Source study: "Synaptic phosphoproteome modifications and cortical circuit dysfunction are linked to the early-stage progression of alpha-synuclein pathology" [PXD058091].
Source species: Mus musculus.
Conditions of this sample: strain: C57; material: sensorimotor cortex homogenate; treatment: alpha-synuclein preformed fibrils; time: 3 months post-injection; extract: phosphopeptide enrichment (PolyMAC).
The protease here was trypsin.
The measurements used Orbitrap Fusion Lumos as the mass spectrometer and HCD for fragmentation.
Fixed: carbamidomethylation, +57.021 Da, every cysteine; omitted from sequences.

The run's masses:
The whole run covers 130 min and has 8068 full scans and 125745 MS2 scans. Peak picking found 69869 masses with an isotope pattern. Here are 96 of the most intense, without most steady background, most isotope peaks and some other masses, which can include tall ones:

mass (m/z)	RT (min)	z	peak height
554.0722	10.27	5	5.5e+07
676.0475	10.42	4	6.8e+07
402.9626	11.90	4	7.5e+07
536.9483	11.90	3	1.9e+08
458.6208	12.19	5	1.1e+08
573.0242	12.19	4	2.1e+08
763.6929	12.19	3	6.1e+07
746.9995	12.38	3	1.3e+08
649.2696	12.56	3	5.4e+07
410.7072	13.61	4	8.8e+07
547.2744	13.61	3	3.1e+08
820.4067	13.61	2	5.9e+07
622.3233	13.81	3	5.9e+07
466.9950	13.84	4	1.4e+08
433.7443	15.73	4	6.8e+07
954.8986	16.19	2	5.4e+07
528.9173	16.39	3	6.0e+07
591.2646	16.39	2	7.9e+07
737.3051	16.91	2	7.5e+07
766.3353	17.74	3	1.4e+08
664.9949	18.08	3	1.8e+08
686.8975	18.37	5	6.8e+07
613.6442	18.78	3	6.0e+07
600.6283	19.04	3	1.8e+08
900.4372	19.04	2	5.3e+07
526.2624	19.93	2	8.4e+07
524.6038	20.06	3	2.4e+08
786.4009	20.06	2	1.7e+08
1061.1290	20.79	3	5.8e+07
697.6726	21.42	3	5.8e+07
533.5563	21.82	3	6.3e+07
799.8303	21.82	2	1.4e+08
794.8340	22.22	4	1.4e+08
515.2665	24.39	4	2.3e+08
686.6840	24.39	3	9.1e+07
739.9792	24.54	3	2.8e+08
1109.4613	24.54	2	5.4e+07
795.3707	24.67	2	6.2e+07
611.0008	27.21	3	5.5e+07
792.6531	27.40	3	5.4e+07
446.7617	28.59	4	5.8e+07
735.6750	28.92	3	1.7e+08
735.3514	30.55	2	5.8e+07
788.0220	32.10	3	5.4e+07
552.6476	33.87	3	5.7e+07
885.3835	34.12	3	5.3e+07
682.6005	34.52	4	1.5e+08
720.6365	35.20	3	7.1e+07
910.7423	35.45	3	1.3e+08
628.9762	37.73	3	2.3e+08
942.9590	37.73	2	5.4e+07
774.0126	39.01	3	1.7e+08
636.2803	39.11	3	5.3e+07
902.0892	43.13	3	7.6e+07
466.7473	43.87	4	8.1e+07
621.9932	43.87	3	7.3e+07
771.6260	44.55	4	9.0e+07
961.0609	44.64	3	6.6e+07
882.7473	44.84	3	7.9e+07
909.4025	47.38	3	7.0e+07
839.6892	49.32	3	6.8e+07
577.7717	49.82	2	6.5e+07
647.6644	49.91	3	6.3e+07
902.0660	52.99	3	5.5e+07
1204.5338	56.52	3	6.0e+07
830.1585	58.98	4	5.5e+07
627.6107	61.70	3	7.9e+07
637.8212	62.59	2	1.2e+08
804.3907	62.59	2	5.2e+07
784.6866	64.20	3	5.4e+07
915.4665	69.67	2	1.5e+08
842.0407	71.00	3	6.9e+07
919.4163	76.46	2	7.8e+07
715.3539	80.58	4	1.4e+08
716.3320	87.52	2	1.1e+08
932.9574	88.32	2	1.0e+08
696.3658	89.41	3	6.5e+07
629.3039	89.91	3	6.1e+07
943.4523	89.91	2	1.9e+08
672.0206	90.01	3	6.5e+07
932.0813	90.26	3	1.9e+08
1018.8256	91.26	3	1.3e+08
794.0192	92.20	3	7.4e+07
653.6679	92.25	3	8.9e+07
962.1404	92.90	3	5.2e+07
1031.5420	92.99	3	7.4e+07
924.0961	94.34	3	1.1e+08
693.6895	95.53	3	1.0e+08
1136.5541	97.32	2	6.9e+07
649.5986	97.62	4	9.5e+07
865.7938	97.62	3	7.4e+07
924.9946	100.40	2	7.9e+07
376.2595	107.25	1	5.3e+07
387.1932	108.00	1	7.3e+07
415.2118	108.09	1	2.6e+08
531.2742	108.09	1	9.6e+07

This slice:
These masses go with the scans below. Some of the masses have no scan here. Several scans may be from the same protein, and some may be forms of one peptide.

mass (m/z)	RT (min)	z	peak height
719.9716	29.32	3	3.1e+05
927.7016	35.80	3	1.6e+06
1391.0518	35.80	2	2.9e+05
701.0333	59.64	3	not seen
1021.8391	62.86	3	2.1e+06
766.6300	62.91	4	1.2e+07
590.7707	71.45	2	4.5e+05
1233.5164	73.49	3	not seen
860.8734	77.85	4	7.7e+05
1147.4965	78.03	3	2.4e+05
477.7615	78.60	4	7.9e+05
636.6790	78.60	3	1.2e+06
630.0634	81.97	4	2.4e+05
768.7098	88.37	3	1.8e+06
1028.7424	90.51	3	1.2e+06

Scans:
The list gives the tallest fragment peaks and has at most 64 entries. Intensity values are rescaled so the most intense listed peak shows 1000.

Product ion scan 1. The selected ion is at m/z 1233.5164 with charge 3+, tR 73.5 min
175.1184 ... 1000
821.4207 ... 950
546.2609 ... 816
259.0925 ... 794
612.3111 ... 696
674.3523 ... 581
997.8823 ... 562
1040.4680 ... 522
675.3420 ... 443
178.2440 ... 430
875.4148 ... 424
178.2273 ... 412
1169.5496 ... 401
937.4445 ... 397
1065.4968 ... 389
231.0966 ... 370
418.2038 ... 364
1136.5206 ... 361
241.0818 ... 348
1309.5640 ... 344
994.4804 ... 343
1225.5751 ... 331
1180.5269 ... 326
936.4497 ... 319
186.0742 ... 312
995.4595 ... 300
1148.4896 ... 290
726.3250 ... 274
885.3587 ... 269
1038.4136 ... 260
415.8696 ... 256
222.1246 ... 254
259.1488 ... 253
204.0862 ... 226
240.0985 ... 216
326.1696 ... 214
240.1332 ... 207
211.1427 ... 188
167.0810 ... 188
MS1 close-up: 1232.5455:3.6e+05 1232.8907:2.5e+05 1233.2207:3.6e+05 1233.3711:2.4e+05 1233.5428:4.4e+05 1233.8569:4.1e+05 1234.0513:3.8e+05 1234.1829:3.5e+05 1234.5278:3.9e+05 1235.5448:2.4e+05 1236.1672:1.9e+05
Peak annotations:
y_1 +R 175.1184
y_3 +QD 418.2038
y_4 +Q 546.2609
y_5 +K 674.3523
y_6 +F 821.4207
y_7 +D 936.4497
y_8 +E 1065.4968
y_9 +D 1180.5269
y_10 +E 1309.5640
b_2 +EE 259.0925
y_16-H3PO4++ 997.8823
b_2-H2O 241.0818
a_2 231.0966
Ranked matches:
1) EEIDKFGIHVYQFPECDS[Phospho]DEDEDFKQQDR	85%
2) EEIDKFGIHVY[Phospho]QFPECDSDEDEDFKQQDR	5%
From: Septin-5 (Septin5, Q9Z2Q6)

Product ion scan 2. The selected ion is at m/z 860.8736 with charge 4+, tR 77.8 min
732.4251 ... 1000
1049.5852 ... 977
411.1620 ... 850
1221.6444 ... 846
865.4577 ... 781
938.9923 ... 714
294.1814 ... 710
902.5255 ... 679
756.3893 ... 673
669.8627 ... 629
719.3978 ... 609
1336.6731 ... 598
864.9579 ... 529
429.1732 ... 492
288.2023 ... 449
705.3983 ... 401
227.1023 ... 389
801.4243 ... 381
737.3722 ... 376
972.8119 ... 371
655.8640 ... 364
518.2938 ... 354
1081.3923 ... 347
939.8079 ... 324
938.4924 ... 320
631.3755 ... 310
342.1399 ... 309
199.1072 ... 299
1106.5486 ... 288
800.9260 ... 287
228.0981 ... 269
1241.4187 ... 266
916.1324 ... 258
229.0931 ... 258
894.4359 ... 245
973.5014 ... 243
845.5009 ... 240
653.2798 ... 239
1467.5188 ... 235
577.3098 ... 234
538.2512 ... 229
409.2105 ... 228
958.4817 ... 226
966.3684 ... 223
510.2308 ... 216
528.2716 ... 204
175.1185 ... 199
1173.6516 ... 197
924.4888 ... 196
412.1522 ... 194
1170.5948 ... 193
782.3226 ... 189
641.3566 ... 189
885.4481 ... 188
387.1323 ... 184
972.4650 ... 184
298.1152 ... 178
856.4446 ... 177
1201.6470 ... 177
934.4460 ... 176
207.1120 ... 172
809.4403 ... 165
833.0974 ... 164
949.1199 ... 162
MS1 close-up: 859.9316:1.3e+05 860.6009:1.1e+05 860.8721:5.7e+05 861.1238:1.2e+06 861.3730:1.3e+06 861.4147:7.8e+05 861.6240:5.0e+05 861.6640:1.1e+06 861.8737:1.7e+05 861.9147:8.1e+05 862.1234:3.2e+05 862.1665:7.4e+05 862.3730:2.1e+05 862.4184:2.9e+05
Peak annotations:
y_2 +FK 294.1814
y_3 +D 409.2105
y_4 +E 538.2512
y_5 +D 653.2798
y_6 +E 782.3226
b_4 528.2716
b_5 +I 641.3566
b_6 +D 756.3893
b_10 1201.6470
b_11++ +H 669.8627
b_12++ +V 719.3978
b_13++ +Y 800.9260
b_14++ +Q 864.9579
b_15++ +F 938.4924
y_8-H3PO4 966.3684
y_9-H3PO4 1081.3923
y_10-H3PO4 1241.4187
y_12-H3PO4 1467.5188
b_14-NH3++ 856.4446
internal-PEC 387.1323
b_13++ M+1 801.4243
b_14++ M+1 865.4577
b_15++ M+1 938.9923
Ranked matches:
1) IREEIDKFGIHVYQFPECDS[Phospho]DEDEDFK	99%
From: Septin-5 (Septin5, Q9Z2Q6)

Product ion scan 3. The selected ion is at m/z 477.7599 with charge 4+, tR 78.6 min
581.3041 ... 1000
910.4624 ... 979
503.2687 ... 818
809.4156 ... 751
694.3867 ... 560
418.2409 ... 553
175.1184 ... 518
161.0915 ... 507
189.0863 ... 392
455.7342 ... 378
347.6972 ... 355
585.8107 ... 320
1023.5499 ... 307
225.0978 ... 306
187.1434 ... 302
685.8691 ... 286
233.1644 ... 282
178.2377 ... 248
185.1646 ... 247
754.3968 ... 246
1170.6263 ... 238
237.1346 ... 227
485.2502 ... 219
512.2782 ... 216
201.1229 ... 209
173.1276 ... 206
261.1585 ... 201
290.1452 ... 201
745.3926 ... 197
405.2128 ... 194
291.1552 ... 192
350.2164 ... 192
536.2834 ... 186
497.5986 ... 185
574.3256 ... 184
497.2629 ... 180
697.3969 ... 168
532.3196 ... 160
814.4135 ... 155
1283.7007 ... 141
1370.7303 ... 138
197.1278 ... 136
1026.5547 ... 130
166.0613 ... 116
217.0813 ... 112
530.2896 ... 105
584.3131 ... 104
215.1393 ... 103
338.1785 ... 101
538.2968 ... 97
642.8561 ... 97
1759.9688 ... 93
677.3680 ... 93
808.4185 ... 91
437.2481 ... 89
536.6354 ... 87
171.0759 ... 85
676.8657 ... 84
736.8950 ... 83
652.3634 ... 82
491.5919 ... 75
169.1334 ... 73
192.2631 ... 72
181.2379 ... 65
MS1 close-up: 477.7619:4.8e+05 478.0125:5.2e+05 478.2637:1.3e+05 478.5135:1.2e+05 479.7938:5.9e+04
Peak annotations:
y_1 +R 175.1184
y_2 +D 290.1452
y_3 +K 418.2409
y_4 +Y 581.3041
y_4++ 291.1552
y_5 +L 694.3867
y_5++ 347.6972
y_6 +D 809.4156
y_6++ 405.2128
y_7 +T 910.4624
y_7++ 455.7342
y_8 +L 1023.5499
y_8++ 512.2782
y_9 +F 1170.6263
y_9++ 585.8107
y_10 +L 1283.7007
y_11 +S 1370.7303
y_11++ 685.8691
y_12++ +H 754.3968
y_12+++ 503.2687
b_2 +ST 189.0863
b_5 +LVH 538.2968
y_5-NH3 677.3680
y_11-H2O++ 676.8657
y_12-H2O++ 745.3926
b_2-H2O 171.0759
b_13-H2O++ 736.8950
a_2 161.0915
internal-SL-CO 173.1276
internal-TL-CO 187.1434
internal-TL-H2O 197.1278
internal-SL 201.1229
internal-TL 215.1393
internal-TD 217.0813
internal-HS 225.0978
internal-LF-CO 233.1644
internal-VH 237.1346
internal-LF 261.1585
internal-LVH 350.2164
internal-LVHS 437.2481
internal-HSLF 485.2502
Ranked matches:
1) STLVHSLFLTDLYKDR	99%
From: Septin-5 (Septin5, Q9Z2Q6)

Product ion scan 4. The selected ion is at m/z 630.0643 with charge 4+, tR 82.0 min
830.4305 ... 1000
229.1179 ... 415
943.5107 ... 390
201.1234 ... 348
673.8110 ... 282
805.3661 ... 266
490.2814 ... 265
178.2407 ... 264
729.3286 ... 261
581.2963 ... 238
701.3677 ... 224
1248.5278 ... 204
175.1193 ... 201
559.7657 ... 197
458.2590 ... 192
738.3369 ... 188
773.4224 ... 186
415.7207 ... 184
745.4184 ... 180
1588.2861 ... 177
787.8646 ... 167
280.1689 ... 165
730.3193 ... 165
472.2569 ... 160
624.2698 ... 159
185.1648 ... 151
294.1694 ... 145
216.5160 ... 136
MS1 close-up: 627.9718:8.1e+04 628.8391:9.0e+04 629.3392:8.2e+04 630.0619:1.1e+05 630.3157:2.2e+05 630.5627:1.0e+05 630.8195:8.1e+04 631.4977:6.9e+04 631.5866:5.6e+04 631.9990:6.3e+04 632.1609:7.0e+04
Peak annotations:
y_6 805.3661
y_9++ +NQA 559.7657
y_10++ +E 624.2698
y_11++ +V 673.8110
y_12++ +E 738.3369
y_13++ +V 787.8646
b_4 490.2814
b_5++ +P 294.1694
b_6 +W 773.4224
b_7 +G 830.4305
b_7++ 415.7207
b_8 +I 943.5107
b_8++ 472.2569
y_12-H2O++ 729.3286
a_6 745.4184
internal-VE-CO 201.1234
internal-VE 229.1179
Ranked matches:
1) GRLYPWGIVEVENQAHCDFVK	99%
From: Septin-5 (Septin5, Q9Z2Q6)

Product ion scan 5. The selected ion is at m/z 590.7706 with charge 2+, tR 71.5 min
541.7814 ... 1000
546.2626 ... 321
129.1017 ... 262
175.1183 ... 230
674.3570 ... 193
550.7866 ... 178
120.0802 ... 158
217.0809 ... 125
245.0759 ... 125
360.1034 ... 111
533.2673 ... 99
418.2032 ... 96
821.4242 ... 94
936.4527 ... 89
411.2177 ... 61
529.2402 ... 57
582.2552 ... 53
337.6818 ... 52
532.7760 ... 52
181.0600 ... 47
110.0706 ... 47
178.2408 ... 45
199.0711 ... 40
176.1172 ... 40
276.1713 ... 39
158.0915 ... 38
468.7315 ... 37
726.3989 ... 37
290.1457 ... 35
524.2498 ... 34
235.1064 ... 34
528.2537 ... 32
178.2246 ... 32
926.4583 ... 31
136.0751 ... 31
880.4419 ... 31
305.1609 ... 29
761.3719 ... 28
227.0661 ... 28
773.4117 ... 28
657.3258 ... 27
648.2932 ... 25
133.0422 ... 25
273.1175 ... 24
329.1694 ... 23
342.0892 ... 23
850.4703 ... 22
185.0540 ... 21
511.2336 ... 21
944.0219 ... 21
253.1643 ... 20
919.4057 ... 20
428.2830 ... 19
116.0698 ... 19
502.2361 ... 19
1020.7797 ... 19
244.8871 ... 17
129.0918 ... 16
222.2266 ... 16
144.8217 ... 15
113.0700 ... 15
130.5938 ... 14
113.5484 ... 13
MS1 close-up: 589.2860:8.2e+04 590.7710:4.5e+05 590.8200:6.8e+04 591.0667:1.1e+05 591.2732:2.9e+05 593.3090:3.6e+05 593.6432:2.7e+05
Compared with scan 1, this peptide measures about 2518.00 Da lighter. The peaks in common include scan 1's y_1, y_3, y_4, y_5, y_6 and y_7.
Peak annotations:
y_1 +R 175.1183
y_2 +D 290.1457
y_3 +Q 418.2032
y_4 +Q 546.2626
y_5 +K 674.3570
y_5++ 337.6818
y_6 +F 821.4242
y_6++ 411.2177
y_7 +D 936.4527
y_7++ 468.7315
b_2 +DE 245.0759
b_3 +D 360.1034
y_1-NH3 158.0915
y_2-NH3 273.1175
y_4-H2O 528.2537
y_4-NH3 529.2402
y_5-NH3 657.3258
y_5-NH3++ 329.1694
y_8-H2O++ 524.2498
b_2-H2O 227.0661
b_3-H2O 342.0892
a_2 217.0809
p-NH3++ 582.2552
internal-FK 276.1713
imm(F) 120.0802
Ranked matches:
1) DEDFKQQDR	90%
From: Septin-5 (Septin5, Q9Z2Q6)

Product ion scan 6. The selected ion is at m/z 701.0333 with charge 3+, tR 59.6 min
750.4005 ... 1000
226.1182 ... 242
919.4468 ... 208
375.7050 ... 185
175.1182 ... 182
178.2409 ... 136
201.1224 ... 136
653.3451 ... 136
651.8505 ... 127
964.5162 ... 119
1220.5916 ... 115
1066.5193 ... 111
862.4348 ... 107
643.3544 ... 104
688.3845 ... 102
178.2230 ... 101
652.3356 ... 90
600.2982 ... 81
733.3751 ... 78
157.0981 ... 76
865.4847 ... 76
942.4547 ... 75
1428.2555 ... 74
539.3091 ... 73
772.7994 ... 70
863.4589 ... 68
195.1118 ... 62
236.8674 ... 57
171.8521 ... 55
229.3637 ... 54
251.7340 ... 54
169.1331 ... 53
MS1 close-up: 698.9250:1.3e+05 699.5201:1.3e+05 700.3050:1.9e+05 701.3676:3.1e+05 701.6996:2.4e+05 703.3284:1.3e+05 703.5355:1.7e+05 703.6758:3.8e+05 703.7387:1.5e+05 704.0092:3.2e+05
Peak annotations:
y_1 +R 175.1182
y_4 +QVH 539.3091
y_5 +N 653.3451
y_6 +P 750.4005
y_6++ 375.7050
y_8 +TL 964.5162
b_5 600.2982
b_7 +YV 862.4348
b_8 +G 919.4468
b_9 +F 1066.5193
y_6-NH3 733.3751
b_11-H2O 1220.5916
a_2 201.1224
internal-VG 157.0981
Ranked matches:
1) DIDKQYVGFATLPNQVHR	99%
From: Septin-5 (Septin5, Q9Z2Q6)

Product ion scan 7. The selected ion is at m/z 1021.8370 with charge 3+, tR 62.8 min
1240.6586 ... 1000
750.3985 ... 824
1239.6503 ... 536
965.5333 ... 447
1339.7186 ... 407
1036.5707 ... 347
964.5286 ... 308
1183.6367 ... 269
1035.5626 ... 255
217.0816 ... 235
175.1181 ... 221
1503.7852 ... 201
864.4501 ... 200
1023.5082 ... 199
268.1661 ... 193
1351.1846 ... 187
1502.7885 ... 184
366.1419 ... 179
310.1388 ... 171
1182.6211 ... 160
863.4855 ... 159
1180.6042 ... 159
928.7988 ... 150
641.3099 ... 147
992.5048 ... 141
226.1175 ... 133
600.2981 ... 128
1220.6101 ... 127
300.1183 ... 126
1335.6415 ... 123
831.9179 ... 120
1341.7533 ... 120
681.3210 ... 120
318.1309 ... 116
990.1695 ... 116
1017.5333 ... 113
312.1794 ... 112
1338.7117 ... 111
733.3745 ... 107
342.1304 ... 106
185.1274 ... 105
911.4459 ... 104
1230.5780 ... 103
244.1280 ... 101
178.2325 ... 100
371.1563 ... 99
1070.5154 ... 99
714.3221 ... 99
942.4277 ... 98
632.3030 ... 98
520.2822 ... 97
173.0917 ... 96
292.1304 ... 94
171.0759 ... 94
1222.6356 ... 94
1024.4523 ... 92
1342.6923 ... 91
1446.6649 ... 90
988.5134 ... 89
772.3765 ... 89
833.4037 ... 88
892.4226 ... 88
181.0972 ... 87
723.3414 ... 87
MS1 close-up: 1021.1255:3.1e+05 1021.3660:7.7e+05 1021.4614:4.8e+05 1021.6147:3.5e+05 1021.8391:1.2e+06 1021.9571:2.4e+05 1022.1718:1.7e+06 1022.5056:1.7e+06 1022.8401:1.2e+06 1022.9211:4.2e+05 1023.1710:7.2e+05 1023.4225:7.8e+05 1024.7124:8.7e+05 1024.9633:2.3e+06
Compared with scan 6, the neutral mass is about 962.41 Da heavier. Recurring here: that scan's y_1, y_6 and y_8.
Peak annotations:
y_1 +R 175.1181
y_2 +H 312.1794
y_6 750.3985
y_7 +L 863.4855
y_8 +T 964.5286
y_9 +A 1035.5626
y_10 +F 1182.6211
y_11 +G 1239.6503
y_12 +V 1338.7117
b_2 +LA 185.1274
b_3 +T[Phospho] 366.1419
y_6-NH3 733.3745
y_11-NH3 1222.6356
b_3-H3PO4 268.1661
internal-PED 342.1304
Ranked matches:
1) LAT[Phospho]PEDKQDIDKQYVGFATLPNQVHR	85%
From: Septin-5 (Septin5, Q9Z2Q6)

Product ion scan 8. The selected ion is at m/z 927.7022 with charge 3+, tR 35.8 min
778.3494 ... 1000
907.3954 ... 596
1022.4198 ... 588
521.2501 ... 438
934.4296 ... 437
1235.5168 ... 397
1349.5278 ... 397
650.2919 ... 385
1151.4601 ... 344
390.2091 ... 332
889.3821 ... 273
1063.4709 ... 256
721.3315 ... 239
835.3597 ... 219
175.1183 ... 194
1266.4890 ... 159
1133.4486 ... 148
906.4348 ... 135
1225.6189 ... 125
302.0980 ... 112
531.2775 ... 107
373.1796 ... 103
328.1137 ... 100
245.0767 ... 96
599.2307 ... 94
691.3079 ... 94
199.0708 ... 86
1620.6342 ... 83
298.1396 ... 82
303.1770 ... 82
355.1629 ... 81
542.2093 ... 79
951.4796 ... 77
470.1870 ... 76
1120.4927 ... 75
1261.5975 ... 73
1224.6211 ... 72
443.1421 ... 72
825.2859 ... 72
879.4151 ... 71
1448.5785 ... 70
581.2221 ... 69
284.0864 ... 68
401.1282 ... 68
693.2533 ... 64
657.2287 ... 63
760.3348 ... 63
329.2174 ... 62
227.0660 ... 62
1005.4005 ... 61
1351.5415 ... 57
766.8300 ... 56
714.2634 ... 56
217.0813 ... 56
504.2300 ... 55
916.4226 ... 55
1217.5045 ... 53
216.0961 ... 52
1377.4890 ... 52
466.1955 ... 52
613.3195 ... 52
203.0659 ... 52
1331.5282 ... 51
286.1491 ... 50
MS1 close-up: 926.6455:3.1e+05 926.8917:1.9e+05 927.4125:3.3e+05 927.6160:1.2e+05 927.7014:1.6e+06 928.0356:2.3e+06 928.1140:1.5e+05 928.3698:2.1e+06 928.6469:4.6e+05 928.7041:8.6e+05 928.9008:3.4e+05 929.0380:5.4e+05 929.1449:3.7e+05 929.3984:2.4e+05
Peak annotations:
y_1 +R 175.1183
y_2 +Q 303.1770
y_3 +S 390.2091
y_4 +M 521.2501
y_5 +E 650.2919
y_6 +A 721.3315
y_7 +G 778.3494
y_8 +E 907.3954
y_9 +D 1022.4198
y_10 +E 1151.4601
y_11 +D 1266.4890
b_3 +KLS 329.2174
b_5 +SN[Deamidated] 531.2775
b_6 +C 691.3079
y_2-NH3 286.1491
y_3-NH3 373.1796
y_8-H2O 889.3821
y_9-NH3 1005.4005
y_10-H2O 1133.4486
y_12-H2O 1349.5278
y_15-H2O 1620.6342
b_7-H3PO4 760.3348
b_9-H3PO4 916.4226
b_12-H3PO4 1217.5045
b_15-H3PO4++ 766.8300
internal-TD-H2O 199.0708
internal-SN[Deamidated] 203.0659
internal-SQ 216.0961
internal-TD 217.0813
internal-DE-H2O 227.0660
internal-DE 245.0767
internal-EGD-H2O 284.0864
internal-EGD 302.0980
Ranked matches:
1) KLSSN[Deamidated]CS[Phospho]GVEGDVTDEDEGAEMSQR	90%
From: Inactive phospholipase C-like protein 2 (Plcl2, Q8K394)

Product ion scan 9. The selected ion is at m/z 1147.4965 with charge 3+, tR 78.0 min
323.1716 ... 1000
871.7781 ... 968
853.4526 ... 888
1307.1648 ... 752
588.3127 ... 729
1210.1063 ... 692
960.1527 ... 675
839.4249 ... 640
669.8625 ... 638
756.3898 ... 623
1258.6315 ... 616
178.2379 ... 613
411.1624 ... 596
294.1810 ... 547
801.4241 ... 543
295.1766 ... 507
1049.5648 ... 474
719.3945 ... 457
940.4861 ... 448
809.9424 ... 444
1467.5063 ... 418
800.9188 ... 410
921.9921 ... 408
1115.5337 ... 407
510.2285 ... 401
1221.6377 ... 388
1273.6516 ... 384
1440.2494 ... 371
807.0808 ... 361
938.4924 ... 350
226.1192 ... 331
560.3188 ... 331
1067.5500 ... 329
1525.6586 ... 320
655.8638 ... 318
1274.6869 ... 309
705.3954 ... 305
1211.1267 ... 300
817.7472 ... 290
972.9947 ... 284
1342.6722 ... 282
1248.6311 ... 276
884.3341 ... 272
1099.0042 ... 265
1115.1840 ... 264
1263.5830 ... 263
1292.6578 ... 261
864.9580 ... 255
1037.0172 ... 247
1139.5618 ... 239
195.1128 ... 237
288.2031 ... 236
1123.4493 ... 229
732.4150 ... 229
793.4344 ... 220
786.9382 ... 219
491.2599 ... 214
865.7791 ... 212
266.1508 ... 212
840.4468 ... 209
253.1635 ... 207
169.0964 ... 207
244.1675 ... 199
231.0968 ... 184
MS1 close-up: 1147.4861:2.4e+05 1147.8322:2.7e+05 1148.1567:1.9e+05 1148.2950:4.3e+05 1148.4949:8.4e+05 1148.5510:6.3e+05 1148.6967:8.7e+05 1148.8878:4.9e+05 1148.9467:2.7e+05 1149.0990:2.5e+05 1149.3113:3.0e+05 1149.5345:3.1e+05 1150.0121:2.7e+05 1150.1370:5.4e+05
Same neutral mass as scan 2, in a different charge state and at about the same time. Shared peaks include that scan's b_6, b_11++, b_12++, b_14++, b_15++ and y_2.
Peak annotations:
y_2 +FK 294.1810
b_6 756.3898
b_11++ 669.8625
b_12++ +V 719.3945
b_14++ +YQ 864.9580
b_15++ +F 938.4924
b_2-NH3 253.1635
Ranked matches:
1) IREEIDKFGIHVYQFPECDS[Phospho]DEDEDFK	90%
From: Septin-5 (Septin5, Q9Z2Q6)

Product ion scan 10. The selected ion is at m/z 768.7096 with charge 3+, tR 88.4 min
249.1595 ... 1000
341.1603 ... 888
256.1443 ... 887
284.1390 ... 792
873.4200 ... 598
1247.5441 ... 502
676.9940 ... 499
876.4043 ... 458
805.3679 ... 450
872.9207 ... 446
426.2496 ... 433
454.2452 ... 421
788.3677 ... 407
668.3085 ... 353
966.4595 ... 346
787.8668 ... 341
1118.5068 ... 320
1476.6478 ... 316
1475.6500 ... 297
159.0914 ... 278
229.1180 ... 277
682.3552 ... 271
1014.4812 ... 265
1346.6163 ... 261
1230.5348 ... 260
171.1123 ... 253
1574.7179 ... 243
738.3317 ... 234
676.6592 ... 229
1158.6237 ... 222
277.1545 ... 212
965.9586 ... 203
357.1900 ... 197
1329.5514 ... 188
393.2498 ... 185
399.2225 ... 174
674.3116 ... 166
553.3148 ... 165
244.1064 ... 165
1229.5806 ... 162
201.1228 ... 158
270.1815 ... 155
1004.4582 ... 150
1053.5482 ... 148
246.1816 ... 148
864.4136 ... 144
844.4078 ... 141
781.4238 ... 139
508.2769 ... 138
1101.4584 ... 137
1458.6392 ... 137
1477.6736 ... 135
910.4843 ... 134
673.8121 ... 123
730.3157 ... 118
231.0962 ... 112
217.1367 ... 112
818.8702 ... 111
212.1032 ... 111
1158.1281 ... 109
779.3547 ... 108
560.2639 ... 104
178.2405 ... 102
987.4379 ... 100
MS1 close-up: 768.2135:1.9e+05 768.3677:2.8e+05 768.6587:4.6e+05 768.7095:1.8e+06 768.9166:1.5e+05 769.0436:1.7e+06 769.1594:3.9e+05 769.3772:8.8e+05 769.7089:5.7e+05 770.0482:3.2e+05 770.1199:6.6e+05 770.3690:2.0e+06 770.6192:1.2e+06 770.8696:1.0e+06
Compared with scan 4, this peptide measures about 213.12 Da lighter. Shared peaks include scan 4's y_6, y_11++, y_12++ and y_13++. Moved by the same mass: that scan's b_4 to 277.1545 (b_2 here).
Peak annotations:
y_2 +VK 246.1816
y_3 +F 393.2498
y_4 +D 508.2769
y_5 +C 668.3085
y_6 +H 805.3679
y_7 +A 876.4043
y_8 +Q 1004.4582
y_9 +N 1118.5068
y_10 +E 1247.5441
y_11 +V 1346.6163
y_11++ 673.8121
y_12 +E 1475.6500
y_12++ 738.3317
y_13 +V 1574.7179
y_13++ 787.8668
y_14++ +I 844.4078
y_15++ +G 872.9207
y_16++ +W 965.9586
y_17++ +P 1014.4812
y_17+++ 676.6592
b_2 +LY 277.1545
y_8-NH3 987.4379
y_12-NH3 1458.6392
y_13-NH3++ 779.3547
y_15-NH3++ 864.4136
a_2 249.1595
internal-GI 171.1123
internal-VE-CO 201.1228
internal-VE 229.1180
internal-WG 244.1064
internal-PW-CO 256.1443
internal-GIV 270.1815
internal-PW 284.1390
internal-PWG 341.1603
internal-WGI 357.1900
internal-GIVE 399.2225
internal-PWGI 454.2452
internal-PWGIV 553.3148
internal-PWGIVE 682.3552
imm(W) 159.0914
y_11++ M+1 674.3116
y_17+++ M+1 676.9940
y_13++ M+1 788.3677
y_15++ M+1 873.4200
y_16++ M+1 966.4595
y_12 M+1 1476.6478
Ranked matches:
1) LYPWGIVEVENQAHCDFVK	99%
From: Septin-5 (Septin5, Q9Z2Q6)

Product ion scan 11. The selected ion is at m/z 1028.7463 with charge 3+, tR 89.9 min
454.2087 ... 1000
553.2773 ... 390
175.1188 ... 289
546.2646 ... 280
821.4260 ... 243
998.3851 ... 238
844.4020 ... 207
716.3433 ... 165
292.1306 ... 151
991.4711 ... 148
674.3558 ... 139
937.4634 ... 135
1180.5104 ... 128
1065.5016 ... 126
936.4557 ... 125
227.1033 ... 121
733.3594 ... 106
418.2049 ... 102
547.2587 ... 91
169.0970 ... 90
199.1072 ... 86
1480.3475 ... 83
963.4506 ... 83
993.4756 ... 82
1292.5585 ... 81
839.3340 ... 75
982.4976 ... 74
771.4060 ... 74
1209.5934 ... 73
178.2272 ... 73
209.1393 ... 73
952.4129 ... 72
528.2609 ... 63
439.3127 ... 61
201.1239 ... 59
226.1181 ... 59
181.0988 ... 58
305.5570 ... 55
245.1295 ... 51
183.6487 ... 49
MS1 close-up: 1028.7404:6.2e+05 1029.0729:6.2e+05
Against scan 1, the neutral mass is about 614.31 Da lighter. Recurring here: that scan's y_1, y_3, y_4, y_5, y_6, y_7, y_8 and y_9.
Peak annotations:
y_1 +R 175.1188
y_3 +QD 418.2049
y_4 +Q 546.2646
y_5 +K 674.3558
y_6 +F 821.4260
y_7 +D 936.4557
y_8 +E 1065.5016
y_9 +D 1180.5104
y_4-H2O 528.2609
y_10-NH3 1292.5585
y_7 M+1 937.4634
Ranked matches:
1) FGIHVYQFPECDS[Phospho]DEDEDFKQQDR	75%
2) FGIHVY[Phospho]QFPECDSDEDEDFKQQDR	15%
From: Septin-5 (Septin5, Q9Z2Q6)

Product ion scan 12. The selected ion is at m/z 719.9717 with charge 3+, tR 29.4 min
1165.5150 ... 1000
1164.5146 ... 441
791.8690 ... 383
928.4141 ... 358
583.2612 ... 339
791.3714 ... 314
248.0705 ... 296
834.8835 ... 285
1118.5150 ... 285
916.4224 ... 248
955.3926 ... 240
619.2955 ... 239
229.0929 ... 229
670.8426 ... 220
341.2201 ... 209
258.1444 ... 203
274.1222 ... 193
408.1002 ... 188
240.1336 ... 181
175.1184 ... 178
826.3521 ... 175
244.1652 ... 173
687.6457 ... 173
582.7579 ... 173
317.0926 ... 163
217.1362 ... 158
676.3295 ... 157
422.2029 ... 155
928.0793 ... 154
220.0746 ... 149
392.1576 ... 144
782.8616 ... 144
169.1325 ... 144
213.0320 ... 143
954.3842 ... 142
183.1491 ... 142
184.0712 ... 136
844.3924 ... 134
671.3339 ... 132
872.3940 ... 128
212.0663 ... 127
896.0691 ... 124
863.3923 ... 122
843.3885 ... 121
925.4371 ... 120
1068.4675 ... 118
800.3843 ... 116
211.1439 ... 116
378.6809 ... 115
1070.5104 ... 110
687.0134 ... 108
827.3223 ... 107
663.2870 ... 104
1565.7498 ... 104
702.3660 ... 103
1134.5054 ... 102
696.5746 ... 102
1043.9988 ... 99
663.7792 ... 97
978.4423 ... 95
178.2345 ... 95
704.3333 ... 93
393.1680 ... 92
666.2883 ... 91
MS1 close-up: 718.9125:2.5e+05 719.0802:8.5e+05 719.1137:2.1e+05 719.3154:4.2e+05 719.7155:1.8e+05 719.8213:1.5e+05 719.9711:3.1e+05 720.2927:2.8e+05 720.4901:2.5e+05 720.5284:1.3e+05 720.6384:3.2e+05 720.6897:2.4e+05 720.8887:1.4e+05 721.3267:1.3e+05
Peak annotations:
y_1 +R 175.1184
y_5 619.2955
y_6++ +H 378.6809
y_7 +S 843.3885
y_7++ 422.2029
b_2 +NN 229.0929
b_3 +Y 392.1576
y_7-NH3 826.3521
y_14-H3PO4++ 791.3714
y_15-H3PO4++ 834.8835
y_16-H3PO4++ 916.4224
b_2-NH3 212.0663
y_14-H3PO4++ M+1 791.8690
Ranked matches:
1) NNYSPGRFS[Phospho]PDSHCVANR	65%
2) NNYS[Phospho]PGRFSPDSHCVANR	25%
From: Partitioning defective 3 homolog (Pard3, Q99NH2)

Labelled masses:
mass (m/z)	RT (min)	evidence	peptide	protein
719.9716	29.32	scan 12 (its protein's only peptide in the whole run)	NNYSPGRFS[Phospho]PDSHCVANR (site uncertain)	Pard3 (rests on one peptide)
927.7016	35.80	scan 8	KLSSN[Deamidated]CS[Phospho]GVEGDVTDEDEGAEMSQR	Plcl2
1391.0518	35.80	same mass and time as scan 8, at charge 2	KLSSN[Deamidated]CS[Phospho]GVEGDVTDEDEGAEMSQR	Plcl2
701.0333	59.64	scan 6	DIDKQYVGFATLPNQVHR	Septin5
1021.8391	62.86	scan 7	LAT[Phospho]PEDKQDIDKQYVGFATLPNQVHR	Septin5
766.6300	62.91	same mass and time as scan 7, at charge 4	LAT[Phospho]PEDKQDIDKQYVGFATLPNQVHR	Septin5
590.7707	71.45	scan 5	DEDFKQQDR	Septin5
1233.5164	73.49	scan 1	EEIDKFGIHVYQFPECDS[Phospho]DEDEDFKQQDR (site uncertain)	Septin5
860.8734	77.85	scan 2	IREEIDKFGIHVYQFPECDS[Phospho]DEDEDFK	Septin5
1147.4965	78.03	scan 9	IREEIDKFGIHVYQFPECDS[Phospho]DEDEDFK	Septin5
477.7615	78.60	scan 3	STLVHSLFLTDLYKDR	Septin5
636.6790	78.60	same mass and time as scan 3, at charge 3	STLVHSLFLTDLYKDR	Septin5
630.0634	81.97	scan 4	GRLYPWGIVEVENQAHCDFVK	Septin5
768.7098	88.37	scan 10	LYPWGIVEVENQAHCDFVK	Septin5
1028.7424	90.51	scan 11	FGIHVYQFPECDS[Phospho]DEDEDFKQQDR (site uncertain)	Septin5

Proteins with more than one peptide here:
- Scans 1, 2, 3, 4, 5, 6, 7, 9, 10 and 11: 9 peptides of Septin-5 (Septin5, Q9Z2Q6). These scans cover residues 11-36, 58-73, 206-236 and 262-282 of its 369 residues.